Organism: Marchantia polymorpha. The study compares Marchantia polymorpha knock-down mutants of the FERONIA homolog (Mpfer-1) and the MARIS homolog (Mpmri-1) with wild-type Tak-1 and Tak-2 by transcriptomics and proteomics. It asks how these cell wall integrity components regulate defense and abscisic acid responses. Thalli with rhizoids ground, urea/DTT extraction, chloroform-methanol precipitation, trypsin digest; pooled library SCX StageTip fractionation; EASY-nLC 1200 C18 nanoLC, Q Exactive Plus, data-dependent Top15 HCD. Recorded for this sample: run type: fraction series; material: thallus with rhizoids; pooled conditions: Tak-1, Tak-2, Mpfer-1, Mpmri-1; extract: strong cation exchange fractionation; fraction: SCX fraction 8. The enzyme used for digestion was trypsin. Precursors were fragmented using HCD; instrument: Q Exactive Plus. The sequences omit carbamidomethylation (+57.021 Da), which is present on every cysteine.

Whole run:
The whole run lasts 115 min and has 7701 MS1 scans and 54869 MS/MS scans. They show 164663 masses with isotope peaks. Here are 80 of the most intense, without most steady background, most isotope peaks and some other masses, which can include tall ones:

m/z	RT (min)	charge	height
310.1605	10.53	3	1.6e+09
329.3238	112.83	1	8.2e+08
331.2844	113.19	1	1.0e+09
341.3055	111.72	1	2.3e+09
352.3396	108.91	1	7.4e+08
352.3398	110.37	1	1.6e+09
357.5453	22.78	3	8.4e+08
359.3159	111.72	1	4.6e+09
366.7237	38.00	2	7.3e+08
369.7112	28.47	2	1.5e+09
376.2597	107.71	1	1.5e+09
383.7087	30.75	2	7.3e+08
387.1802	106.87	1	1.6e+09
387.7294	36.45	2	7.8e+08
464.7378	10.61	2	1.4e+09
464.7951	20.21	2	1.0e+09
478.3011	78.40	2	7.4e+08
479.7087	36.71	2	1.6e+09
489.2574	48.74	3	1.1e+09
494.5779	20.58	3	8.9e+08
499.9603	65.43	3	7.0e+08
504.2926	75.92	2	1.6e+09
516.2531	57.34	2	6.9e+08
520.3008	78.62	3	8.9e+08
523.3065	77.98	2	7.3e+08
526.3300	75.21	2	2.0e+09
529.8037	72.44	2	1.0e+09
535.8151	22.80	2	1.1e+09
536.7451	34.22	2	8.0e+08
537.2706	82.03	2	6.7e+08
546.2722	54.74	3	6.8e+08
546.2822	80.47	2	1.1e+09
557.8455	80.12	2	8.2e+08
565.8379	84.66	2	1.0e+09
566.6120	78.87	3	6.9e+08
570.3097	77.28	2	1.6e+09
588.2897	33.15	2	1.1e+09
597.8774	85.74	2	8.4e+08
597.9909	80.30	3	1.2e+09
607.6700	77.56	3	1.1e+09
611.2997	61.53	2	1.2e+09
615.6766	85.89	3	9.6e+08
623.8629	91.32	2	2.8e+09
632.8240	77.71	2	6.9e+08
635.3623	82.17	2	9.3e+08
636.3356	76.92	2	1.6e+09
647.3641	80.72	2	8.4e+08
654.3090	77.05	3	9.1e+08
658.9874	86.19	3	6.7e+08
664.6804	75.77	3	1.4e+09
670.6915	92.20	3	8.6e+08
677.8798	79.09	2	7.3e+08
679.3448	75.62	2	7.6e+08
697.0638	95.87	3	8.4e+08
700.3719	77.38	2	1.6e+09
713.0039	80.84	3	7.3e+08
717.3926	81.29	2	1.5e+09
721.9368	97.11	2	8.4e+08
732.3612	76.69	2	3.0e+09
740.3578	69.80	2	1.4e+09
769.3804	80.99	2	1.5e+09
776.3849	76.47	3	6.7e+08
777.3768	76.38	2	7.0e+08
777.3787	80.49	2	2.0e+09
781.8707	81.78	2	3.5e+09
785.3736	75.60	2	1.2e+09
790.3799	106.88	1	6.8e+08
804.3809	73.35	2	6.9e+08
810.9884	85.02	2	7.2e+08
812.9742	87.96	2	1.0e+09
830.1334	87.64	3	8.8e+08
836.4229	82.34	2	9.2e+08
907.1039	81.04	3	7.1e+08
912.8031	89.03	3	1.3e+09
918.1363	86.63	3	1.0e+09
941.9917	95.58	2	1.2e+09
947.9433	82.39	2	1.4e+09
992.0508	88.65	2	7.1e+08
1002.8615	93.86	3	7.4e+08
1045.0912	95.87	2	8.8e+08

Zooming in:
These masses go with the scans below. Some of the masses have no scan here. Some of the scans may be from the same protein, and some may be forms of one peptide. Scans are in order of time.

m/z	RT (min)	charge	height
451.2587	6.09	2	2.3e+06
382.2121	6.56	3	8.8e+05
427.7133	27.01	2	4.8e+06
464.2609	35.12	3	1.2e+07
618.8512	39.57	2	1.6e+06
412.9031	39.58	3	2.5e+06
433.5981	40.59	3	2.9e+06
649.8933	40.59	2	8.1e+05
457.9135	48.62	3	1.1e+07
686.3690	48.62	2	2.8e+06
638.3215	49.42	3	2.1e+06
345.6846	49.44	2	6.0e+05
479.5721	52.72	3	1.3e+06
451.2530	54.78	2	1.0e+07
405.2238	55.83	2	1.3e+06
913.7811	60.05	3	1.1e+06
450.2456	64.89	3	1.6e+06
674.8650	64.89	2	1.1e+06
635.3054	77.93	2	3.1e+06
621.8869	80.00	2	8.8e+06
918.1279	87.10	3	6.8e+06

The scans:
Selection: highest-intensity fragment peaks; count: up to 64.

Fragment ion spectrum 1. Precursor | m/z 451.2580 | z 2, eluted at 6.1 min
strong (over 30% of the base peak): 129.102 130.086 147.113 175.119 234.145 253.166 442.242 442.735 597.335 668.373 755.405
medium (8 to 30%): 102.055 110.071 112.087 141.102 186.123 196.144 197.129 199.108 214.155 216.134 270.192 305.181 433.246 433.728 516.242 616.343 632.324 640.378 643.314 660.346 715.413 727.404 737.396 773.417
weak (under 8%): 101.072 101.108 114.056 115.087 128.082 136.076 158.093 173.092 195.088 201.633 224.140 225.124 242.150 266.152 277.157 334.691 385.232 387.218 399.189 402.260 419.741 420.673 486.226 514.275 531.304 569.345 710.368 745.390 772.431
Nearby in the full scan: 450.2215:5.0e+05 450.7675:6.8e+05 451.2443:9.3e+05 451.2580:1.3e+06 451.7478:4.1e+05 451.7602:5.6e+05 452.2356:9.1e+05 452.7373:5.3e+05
Fragment ions: imm K (101.11), imm E (102.06), imm R-NH3 (112.09), y1-H2O+ (129.10), y1-NH3+ (130.09), y1+ (147.11), y2-H2O+ (216.13), y2+ (234.15), b2-NH3+ (253.17), b2+ (270.19), y3+ (305.18), b6++ (334.69), internal-PTEA (399.19), b5+ (597.34), y6+ (632.32), a6+ (640.38), b6+ (668.37), a7+ (727.40), b7-H2O+ (737.40), b7+ (755.41)
Best match: LRPTEASK
Est. probability: 0.70
Alternative assignments: anything else (0.30)
Protein: Small-subunit processome Utp12 domain-containing protein (AXG93_1278s1160, A0A176WUH9), if the peptide is right

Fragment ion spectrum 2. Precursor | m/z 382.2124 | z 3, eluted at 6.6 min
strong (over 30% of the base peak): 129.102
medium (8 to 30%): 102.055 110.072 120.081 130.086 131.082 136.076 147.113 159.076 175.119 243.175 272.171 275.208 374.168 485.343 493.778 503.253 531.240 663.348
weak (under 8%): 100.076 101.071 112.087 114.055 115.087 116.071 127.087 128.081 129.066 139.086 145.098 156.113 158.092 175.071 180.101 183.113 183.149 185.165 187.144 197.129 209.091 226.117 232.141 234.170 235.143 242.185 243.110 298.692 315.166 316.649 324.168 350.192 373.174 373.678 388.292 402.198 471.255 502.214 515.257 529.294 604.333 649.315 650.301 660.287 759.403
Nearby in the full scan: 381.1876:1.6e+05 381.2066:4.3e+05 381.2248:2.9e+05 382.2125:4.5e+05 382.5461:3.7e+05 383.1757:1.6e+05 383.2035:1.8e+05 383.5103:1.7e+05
Fragment ions: imm E (102.06), y1-H2O+ (129.10), y1-NH3+ (130.09), a2+ (131.08), y1+ (147.11), b2+ (159.08), y4++ (243.18), y2+ (275.21), y5-H2O++ (298.69), internal-AKD (315.17), internal-KDE (373.17), y3+ (388.29), b4+ (402.20), y4+ (485.34), y8++ (493.78), internal-KDEE (502.21), y9++ (529.29), b5+ (531.24), b6+ (660.29)
Best match: SAKDEEPLKK
Est. probability: 0.99
Alternative assignments: -
Protein: SET domain-containing protein (AXG93_3524s1010, A0A176WTY4)

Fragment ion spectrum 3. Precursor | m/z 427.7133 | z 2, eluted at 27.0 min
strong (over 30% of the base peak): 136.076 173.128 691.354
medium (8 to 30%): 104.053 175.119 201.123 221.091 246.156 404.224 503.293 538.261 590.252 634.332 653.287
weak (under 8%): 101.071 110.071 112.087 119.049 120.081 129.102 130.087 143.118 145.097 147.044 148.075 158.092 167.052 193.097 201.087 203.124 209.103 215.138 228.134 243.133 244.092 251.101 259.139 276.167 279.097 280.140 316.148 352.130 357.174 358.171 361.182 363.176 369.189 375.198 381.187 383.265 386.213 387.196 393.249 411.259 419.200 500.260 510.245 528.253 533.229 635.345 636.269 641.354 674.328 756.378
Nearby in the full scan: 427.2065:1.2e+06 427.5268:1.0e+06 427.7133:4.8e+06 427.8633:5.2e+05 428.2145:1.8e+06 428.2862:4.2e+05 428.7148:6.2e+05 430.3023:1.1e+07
Fragment ions: imm Q (101.07), imm M (104.05), imm R-NH3 (112.09), imm Y (136.08), y1-NH3+ (158.09), y1+ (175.12), a2+ (193.10), b2+ (221.09), internal-VQ (228.13), y2-NH3+ (259.14), y2+ (276.17), b3+ (352.13), y3-H2O+ (386.21), y3-NH3+ (387.20), y3+ (404.22), precursor-NH3++ (419.20), y4+ (503.29), y5+ (634.33), y6-NH3+ (674.33), y6+ (691.35)
Best match: YGMVQTR
Est. probability: 0.99
Alternative assignments: -
Protein: protein-tyrosine-phosphatase (Mp_6g05440, A0AAF6BNT2)

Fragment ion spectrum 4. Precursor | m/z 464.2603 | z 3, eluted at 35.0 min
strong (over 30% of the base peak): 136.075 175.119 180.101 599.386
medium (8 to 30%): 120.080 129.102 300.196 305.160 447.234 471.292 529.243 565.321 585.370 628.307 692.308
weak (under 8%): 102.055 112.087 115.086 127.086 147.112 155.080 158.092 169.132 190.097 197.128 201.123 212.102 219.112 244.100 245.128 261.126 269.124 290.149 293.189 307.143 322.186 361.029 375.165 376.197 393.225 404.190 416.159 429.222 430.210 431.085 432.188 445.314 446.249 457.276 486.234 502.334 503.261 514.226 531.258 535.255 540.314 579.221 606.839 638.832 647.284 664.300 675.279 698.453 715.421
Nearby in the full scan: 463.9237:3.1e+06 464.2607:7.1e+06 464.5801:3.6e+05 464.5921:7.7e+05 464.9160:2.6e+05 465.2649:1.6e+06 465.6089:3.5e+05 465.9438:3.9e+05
Fragment ions: no ion series assigned
Best match: no peptide assigned

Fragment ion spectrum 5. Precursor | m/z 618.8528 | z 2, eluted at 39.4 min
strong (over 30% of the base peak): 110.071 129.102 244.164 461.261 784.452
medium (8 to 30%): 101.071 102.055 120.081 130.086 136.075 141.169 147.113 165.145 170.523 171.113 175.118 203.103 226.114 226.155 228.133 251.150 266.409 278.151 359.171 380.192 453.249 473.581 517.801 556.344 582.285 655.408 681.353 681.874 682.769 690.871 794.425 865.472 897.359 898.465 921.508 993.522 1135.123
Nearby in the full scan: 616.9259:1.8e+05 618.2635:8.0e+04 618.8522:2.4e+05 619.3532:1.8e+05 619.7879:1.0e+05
Fragment ions: imm Q (101.07), imm E (102.06), imm H (110.07), y1-H2O+ (129.10), y1-NH3+ (130.09), y1+ (147.11), b2+ (203.10), y2-H2O+ (226.16), y2+ (244.16), internal-LH (251.15), internal-LHE (380.19), b4+ (453.25), y8++ (461.26), y9++ (517.80), y5+ (556.34), b5+ (582.29), y6+ (655.41), b6+ (681.35), y7+ (784.45), b7+ (794.43), b8+ (865.47), y8+ (921.51), b9+ (993.52)
Best match: TTLHEVIAQPK
Est. probability: 0.99
Alternative assignments: -
Protein: Uncharacterized protein (AXG93_4225s1410, A0A176WRT5)

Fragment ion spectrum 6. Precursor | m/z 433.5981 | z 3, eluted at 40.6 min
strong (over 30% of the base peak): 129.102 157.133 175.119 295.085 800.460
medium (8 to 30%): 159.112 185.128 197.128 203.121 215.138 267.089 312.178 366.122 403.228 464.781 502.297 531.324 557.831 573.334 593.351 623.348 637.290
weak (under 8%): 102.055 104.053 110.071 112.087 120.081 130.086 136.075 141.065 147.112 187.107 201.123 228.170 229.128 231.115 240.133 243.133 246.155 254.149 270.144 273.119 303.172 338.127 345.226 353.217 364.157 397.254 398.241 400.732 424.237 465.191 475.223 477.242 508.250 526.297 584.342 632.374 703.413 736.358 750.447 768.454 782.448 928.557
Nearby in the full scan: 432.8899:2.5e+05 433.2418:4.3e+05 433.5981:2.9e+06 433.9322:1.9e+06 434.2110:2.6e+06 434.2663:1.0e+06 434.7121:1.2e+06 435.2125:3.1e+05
Fragment ions: imm R-NH3 (112.09), a2+ (157.13), y1+ (175.12), b2+ (185.13), y2-NH3+ (229.13), y2+ (246.16), b3-H2O+ (254.15), internal-PAT (270.14), y3+ (345.23), b4-H2O+ (353.22), internal-KPAT (398.24), y8++ (400.73), y9++ (464.78), y5+ (531.32), y11++ (557.83), y12-H2O++ (584.34), y12++ (593.35), y6+ (632.37), y7+ (703.41), b8-H2O+ (750.45), b8+ (768.45), y8-H2O+ (782.45), y8+ (800.46), y9+ (928.56)
Best match: LASVKPATVSVAR
Est. probability: 0.99
Alternative assignments: -
Protein: Small-subunit processome Utp12 domain-containing protein (AXG93_1278s1160, A0A176WUH9)

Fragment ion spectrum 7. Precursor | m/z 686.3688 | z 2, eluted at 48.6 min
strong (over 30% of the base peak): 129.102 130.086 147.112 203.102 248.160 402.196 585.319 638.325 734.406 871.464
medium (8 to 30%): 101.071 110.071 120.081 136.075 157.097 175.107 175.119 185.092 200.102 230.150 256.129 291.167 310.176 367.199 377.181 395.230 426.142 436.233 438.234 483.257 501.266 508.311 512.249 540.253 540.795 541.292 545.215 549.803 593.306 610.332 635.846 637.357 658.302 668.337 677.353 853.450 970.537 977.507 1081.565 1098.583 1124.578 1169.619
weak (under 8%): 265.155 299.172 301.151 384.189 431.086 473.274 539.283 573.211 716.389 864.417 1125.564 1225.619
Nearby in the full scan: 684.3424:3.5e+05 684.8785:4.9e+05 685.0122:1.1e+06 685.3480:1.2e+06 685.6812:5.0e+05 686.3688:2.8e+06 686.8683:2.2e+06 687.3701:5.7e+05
Fragment ions: imm Q (101.07), imm H (110.07), imm F (120.08), y1-H2O+ (129.10), y1-NH3+ (130.09), y1+ (147.11), a2+ (175.11), b2-H2O+ (185.09), internal-AQ (200.10), b2+ (203.10), y2-H2O+ (230.15), y2+ (248.16), b3-H2O+ (256.13), internal-AQV (299.17), internal-TAQ (301.15), b4-H2O+ (384.19), y3+ (395.23), b4+ (402.20), y7++ (436.23), a5+ (473.27), b5-H2O+ (483.26), b5+ (501.27), y4+ (508.31), y9-H2O++ (540.80), y9-NH3++ (541.29), y9++ (549.80), y10++ (585.32), a6+ (610.33), y11++ (635.85), y5+ (637.36), b6+ (638.33), precursor-H2O++ (677.35), y6-H2O+ (716.39), y6+ (734.41), y7-H2O+ (853.45), b8+ (864.42), y7+ (871.46), y8+ (970.54), b9+ (977.51), y9-NH3+ (1081.57), y9+ (1098.58), b10+ (1124.58), y10+ (1169.62), b11+ (1225.62)
Best match: TTAQVHPELFTK
Est. probability: 0.99
Alternative assignments: -
Protein: FAD dependent oxidoreductase domain-containing protein (AXG93_3083s1100, A0A176VVB6)

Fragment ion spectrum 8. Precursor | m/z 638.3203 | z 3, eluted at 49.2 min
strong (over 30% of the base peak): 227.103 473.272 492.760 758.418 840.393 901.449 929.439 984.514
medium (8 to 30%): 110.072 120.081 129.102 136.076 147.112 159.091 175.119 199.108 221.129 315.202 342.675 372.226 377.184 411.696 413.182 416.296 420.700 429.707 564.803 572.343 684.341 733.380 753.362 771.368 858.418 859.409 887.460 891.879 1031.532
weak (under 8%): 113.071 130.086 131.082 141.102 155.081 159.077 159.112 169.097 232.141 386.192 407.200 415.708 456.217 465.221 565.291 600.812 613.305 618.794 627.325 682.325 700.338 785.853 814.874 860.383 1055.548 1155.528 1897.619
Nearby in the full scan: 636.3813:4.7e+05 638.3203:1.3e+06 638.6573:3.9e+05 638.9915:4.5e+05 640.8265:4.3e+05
Fragment ions: y1-H2O+ (129.10), y1-NH3+ (130.09), a2+ (131.08), internal-AP-CO (141.10), y1+ (147.11), internal-GP (155.08), b2+ (159.08), imm W (159.09), internal-AP (169.10), internal-PE-CO (199.11), internal-PE (227.10), y3+ (315.20), b8++ (342.68), y4+ (372.23), b9-H2O++ (377.18), b9++ (386.19), internal-PEW (413.18), b10-H2O++ (420.70), b10++ (429.71), b11-H2O++ (456.22), b11++ (465.22), y5+ (473.27), y9++ (492.76), y6+ (572.34), b7+ (627.33), b8+ (684.34), b9-H2O+ (753.36), y7+ (758.42), b9+ (771.37), b10-H2O+ (840.39), b10+ (858.42), y8+ (887.46), a11+ (901.45), b11+ (929.44), y9+ (984.51), y10+ (1055.55), b13+ (1155.53)
Best match: ASGRPSAGSSAPEWVTGPAK
Est. probability: 0.99
Alternative assignments: -
Protein: FAD dependent oxidoreductase domain-containing protein (AXG93_3083s1100, A0A176VVB6)

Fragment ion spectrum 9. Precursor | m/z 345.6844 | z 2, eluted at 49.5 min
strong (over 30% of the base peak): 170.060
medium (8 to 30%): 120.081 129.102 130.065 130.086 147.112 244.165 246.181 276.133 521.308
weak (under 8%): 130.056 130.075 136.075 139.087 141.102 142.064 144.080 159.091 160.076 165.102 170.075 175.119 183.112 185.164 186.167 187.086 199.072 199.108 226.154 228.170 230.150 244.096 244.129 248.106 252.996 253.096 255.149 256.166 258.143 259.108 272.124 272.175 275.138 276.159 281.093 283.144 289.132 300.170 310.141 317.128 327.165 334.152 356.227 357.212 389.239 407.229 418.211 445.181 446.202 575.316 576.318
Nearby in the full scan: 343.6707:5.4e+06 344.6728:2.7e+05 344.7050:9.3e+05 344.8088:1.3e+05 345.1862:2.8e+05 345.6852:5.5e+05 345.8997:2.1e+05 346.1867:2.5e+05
Fragment ions: y1-H2O+ (129.10), y1-NH3+ (130.09), y1+ (147.11), y2-H2O+ (228.17), y2+ (246.18), a4+ (289.13), b4+ (317.13), y3-H2O+ (356.23), y3-NH3+ (357.21), b5+ (445.18)
Best match: MAGGQVK
Est. probability: 0.45
Alternative assignments: anything else (0.55)
Protein: SET domain-containing protein (AXG93_3524s1010, A0A176WTY4), if the peptide is right

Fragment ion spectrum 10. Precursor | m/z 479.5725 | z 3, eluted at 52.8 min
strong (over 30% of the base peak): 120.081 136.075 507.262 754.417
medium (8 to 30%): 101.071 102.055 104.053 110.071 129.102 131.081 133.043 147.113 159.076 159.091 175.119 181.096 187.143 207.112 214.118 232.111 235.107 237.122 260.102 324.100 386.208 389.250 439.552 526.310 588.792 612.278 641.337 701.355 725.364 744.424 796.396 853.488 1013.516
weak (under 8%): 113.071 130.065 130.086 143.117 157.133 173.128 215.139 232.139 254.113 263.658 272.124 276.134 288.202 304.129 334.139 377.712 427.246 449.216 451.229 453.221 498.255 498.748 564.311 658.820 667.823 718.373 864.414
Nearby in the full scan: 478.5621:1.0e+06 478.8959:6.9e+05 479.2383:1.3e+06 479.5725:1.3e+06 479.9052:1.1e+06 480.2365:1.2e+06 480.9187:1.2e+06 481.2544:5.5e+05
Fragment ions: imm H (110.07), a2+ (131.08), imm C(cam) (133.04), imm Y (136.08), b2+ (159.08), y1+ (175.12), internal-TL-CO (187.14), internal-TL (215.14), y4++ (263.66), y2+ (288.20), internal-YC (324.10), y6++ (377.71), y3+ (389.25), y7++ (427.25), y8-H2O++ (498.26), y8-NH3++ (498.75), y8++ (507.26), y4+ (526.31), y9++ (588.79), y5+ (641.34), y11-H2O++ (658.82), y11++ (667.82), y6+ (754.42), y7+ (853.49), y8+ (1013.52)
Best match: TGTYCVIDHTLR selected as M+1
Est. probability: 0.99
Alternative assignments: -
Protein: protein-tyrosine-phosphatase (Mp_6g05440, A0AAF6BNT2)

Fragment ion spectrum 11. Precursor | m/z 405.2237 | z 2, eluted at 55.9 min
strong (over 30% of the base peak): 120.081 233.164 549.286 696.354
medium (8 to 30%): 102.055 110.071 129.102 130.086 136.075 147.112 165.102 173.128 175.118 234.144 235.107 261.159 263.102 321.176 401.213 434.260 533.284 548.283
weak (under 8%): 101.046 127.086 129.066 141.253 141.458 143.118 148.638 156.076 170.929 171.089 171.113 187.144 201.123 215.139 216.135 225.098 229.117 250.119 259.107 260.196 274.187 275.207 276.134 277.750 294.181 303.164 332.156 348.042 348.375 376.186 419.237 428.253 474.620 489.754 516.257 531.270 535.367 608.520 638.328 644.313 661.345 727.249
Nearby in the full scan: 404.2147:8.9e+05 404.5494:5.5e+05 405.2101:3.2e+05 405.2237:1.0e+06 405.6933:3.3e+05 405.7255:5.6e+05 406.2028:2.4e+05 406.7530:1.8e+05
Fragment ions: imm F (120.08), y1-H2O+ (129.10), y1-NH3+ (130.09), y1+ (147.11), internal-LS-CO (173.13), internal-LS (201.12), y2-H2O+ (216.14), internal-DL (229.12), a2+ (233.16), y2+ (234.14), internal-FD-CO (235.11), b2+ (261.16), internal-FD (263.10), y3-H2O+ (303.16), y3+ (321.18), b3+ (376.19), y4+ (434.26), y5-H2O+ (531.27), y5+ (549.29), y6+ (696.35)
Best match: LFDLSSK
Est. probability: 0.99
Alternative assignments: -
Protein: Small-subunit processome Utp12 domain-containing protein (AXG93_1278s1160, A0A176WUH9)

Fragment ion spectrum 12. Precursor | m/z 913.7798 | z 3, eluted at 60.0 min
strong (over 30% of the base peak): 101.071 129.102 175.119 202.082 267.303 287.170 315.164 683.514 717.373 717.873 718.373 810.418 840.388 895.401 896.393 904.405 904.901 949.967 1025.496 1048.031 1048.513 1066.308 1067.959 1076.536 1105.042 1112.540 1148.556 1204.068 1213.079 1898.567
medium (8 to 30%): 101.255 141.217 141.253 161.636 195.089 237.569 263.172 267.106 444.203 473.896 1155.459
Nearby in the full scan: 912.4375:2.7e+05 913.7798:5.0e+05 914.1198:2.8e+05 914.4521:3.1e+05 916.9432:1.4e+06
Fragment ions: imm Q (101.07), y1+ (175.12), b3+ (202.08), a4+ (287.17), b4+ (315.16), b5+ (444.20), y7+ (810.42), y21++ (949.97), y10+ (1025.50), y23++ (1048.03), y24++ (1076.54), y25++ (1105.04), y11+ (1112.54), y26++ (1148.56), y27-H2O++ (1204.07), y27++ (1213.08)
Best match: SGGIESGGPVGTTGAAAGSLSGGTPSQVSHR
Est. probability: 0.90
Alternative assignments: -
Protein: RING-type E3 ubiquitin transferase (AXG93_773s1640, A0A176WA75)

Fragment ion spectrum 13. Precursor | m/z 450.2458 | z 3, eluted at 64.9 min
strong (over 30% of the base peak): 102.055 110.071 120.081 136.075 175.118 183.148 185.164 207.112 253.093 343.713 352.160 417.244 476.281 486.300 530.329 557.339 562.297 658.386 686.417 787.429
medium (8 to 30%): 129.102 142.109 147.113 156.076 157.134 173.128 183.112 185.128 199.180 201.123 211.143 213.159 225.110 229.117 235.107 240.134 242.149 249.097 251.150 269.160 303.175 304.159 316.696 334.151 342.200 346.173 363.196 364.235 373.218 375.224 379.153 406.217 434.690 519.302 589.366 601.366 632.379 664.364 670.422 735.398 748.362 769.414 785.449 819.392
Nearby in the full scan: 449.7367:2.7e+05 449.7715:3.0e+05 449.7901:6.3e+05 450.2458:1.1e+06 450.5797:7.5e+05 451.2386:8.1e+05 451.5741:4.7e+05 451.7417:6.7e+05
Fragment ions: imm E (102.06), imm H (110.07), y1+ (175.12), b4++ (225.11), internal-GAI (242.15), b2+ (253.09), y2+ (304.16), b3-H2O+ (334.15), b6++ (346.17), b3+ (352.16), y3+ (417.24), y4+ (530.33), b5+ (562.30), y5+ (601.37), y6+ (658.39), b7+ (748.36), y7-H2O+ (769.41), y7+ (787.43), b8+ (819.39)
Best match: HDVPIEGAILER
Est. probability: 0.99
Alternative assignments: -
Protein: SET domain-containing protein (AXG93_3524s1010, A0A176WTY4)

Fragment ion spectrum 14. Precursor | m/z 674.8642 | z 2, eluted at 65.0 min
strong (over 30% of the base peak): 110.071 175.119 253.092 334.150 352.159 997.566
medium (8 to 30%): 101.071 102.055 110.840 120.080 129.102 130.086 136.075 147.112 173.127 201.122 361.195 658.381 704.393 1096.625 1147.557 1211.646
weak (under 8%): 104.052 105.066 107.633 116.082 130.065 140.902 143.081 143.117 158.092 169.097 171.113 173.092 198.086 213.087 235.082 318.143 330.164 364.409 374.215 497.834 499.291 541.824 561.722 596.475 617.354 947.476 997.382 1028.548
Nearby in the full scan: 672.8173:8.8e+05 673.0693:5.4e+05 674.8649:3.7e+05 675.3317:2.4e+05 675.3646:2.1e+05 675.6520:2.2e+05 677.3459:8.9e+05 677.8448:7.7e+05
Same neutral mass as scan 13, at another charge and at about the same time. The peaks in common include that scan's b2+, b3+, y1+ and y6+.
Fragment ions: imm E (102.06), imm H (110.07), y1-NH3+ (158.09), y1+ (175.12), b2-H2O+ (235.08), b2+ (253.09), b3-H2O+ (334.15), b3+ (352.16), y9++ (499.29), y6+ (658.38), y9+ (997.57), y10+ (1096.63), y11+ (1211.65)
Best match: HDVPIEGAILER
Est. probability: 0.90
Alternative assignments: -
Protein: SET domain-containing protein (AXG93_3524s1010, A0A176WTY4)

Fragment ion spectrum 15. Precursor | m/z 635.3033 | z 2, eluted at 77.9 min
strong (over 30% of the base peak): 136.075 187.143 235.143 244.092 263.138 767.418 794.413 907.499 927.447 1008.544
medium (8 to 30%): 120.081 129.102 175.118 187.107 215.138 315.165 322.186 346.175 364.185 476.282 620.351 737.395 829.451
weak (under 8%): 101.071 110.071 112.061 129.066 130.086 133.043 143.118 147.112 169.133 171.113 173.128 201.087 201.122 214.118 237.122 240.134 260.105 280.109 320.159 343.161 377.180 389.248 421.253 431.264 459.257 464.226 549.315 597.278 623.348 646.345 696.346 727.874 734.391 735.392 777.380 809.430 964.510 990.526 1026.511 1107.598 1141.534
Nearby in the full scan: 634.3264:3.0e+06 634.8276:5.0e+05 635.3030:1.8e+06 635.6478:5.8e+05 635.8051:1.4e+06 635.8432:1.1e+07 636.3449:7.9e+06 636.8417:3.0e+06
Fragment ions: a2+ (101.07), imm F (120.08), b2+ (129.07), imm C(cam) (133.04), y1+ (175.12), b3+ (244.09), a4+ (315.17), y2+ (322.19), b4+ (343.16), y3+ (421.25), y7++ (464.23), y4+ (549.32), y5+ (620.35), y6+ (767.42), y7+ (927.45), y8+ (1026.51), y9+ (1141.53)
Best match: AGDVCFAQVFR
Est. probability: 0.99
Alternative assignments: -
Protein: RRM domain-containing protein (AXG93_3617s1210, A0A176WF06)
Likely co-fragmented peptide: YVTIGNFSTLR/2 at m/z 635.84, with b2+ (263.14), b3+ (364.19), y3+ (389.25), y4+ (476.28), y5+ (623.35), y6+ (737.40), y7+ (794.41), y8+ (907.50), y9+ (1008.54)

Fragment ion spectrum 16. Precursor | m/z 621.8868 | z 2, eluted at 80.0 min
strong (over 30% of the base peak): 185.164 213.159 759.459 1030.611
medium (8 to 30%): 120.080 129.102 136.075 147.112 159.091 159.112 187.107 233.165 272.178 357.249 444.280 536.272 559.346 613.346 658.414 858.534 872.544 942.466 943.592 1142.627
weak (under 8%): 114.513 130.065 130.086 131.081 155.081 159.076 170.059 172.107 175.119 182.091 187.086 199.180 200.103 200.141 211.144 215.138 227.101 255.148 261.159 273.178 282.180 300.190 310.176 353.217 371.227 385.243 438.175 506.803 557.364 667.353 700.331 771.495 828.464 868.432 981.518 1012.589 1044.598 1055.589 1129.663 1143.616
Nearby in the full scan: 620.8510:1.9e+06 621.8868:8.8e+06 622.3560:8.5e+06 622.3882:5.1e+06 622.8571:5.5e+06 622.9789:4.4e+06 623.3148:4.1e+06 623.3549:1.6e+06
Fragment ions: y1-H2O+ (129.10), y1-NH3+ (130.09), internal-SA-CO (131.08), y1+ (147.11), internal-SA (159.08), internal-VS-CO (159.11), a2+ (185.16), internal-VS (187.11), internal-PL (211.14), b2+ (213.16), internal-LT (215.14), b3-H2O+ (282.18), b3+ (300.19), b4-H2O+ (353.22), y3+ (357.25), b4+ (371.23), y4+ (444.28), y10-H2O++ (506.80), y5+ (557.36), y6+ (658.41), y7+ (759.46), y8+ (872.54), y10+ (1030.61)
Best match: LVSALTTISPLK
Est. probability: 0.99
Alternative assignments: -
Protein: FAD dependent oxidoreductase domain-containing protein (AXG93_3083s1100, A0A176VVB6)

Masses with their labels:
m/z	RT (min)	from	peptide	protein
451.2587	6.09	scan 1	LRPTEASK (uncertain)	Small-subunit processome Utp12 domain-containing protein (A0A176WUH9), if the peptide is right
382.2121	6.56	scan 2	SAKDEEPLKK	SET domain-containing protein (A0A176WTY4)
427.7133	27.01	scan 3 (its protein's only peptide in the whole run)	YGMVQTR	protein-tyrosine-phosphatase (A0AAF6BNT2) (rests on one peptide)
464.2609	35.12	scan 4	unassigned	-
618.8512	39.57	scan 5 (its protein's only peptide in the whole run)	TTLHEVIAQPK	Uncharacterized protein (A0A176WRT5) (rests on one peptide)
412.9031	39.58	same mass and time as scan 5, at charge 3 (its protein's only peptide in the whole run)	TTLHEVIAQPK	Uncharacterized protein (A0A176WRT5) (rests on one peptide)
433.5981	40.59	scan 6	LASVKPATVSVAR	Small-subunit processome Utp12 domain-containing protein (A0A176WUH9)
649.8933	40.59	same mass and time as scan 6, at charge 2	LASVKPATVSVAR	Small-subunit processome Utp12 domain-containing protein (A0A176WUH9)
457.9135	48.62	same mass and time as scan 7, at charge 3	TTAQVHPELFTK	FAD dependent oxidoreductase domain-containing protein (A0A176VVB6)
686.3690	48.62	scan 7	TTAQVHPELFTK	FAD dependent oxidoreductase domain-containing protein (A0A176VVB6)
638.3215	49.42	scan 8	ASGRPSAGSSAPEWVTGPAK	FAD dependent oxidoreductase domain-containing protein (A0A176VVB6)
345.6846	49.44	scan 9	MAGGQVK (only a guess)	SET domain-containing protein (A0A176WTY4), if the peptide is right
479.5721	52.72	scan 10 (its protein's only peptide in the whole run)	TGTYCVIDHTLR selected as M+1	protein-tyrosine-phosphatase (A0AAF6BNT2) (rests on one peptide)
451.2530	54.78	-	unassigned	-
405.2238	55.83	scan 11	LFDLSSK	Small-subunit processome Utp12 domain-containing protein (A0A176WUH9)
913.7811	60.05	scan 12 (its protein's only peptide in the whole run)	SGGIESGGPVGTTGAAAGSLSGGTPSQVSHR	RING-type E3 ubiquitin transferase (A0A176WA75) (rests on one peptide)
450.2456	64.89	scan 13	HDVPIEGAILER	SET domain-containing protein (A0A176WTY4)
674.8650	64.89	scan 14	HDVPIEGAILER	SET domain-containing protein (A0A176WTY4)
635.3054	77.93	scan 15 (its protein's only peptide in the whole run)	AGDVCFAQVFR	RRM domain-containing protein (A0A176WF06) (rests on one peptide)
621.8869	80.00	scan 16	LVSALTTISPLK	FAD dependent oxidoreductase domain-containing protein (A0A176VVB6)
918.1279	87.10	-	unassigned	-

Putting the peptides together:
- Scans 2, 13 and 14: 2 peptides of SET domain-containing protein (AXG93_3524s1010, A0A176WTY4). These scans cover residues 94-103 and 270-281 of its 404 residues. Scan 9 may belong here too.
- Scans 3 and 10: 2 peptides of protein-tyrosine-phosphatase (Mp_6g05440, A0AAF6BNT2). These scans cover residues 323-334 and 358-364 of its 400 residues.
- Scans 6 and 11: 2 peptides of Small-subunit processome Utp12 domain-containing protein (AXG93_1278s1160, A0A176WUH9). These scans cover residues 186-192 and 288-300 of its 661 residues. Scan 1 may belong here too.
- Scans 7, 8 and 16: 3 peptides of FAD dependent oxidoreductase domain-containing protein (AXG93_3083s1100, A0A176VVB6). These scans cover residues 111-130, 140-151 and 212-223 of its 459 residues.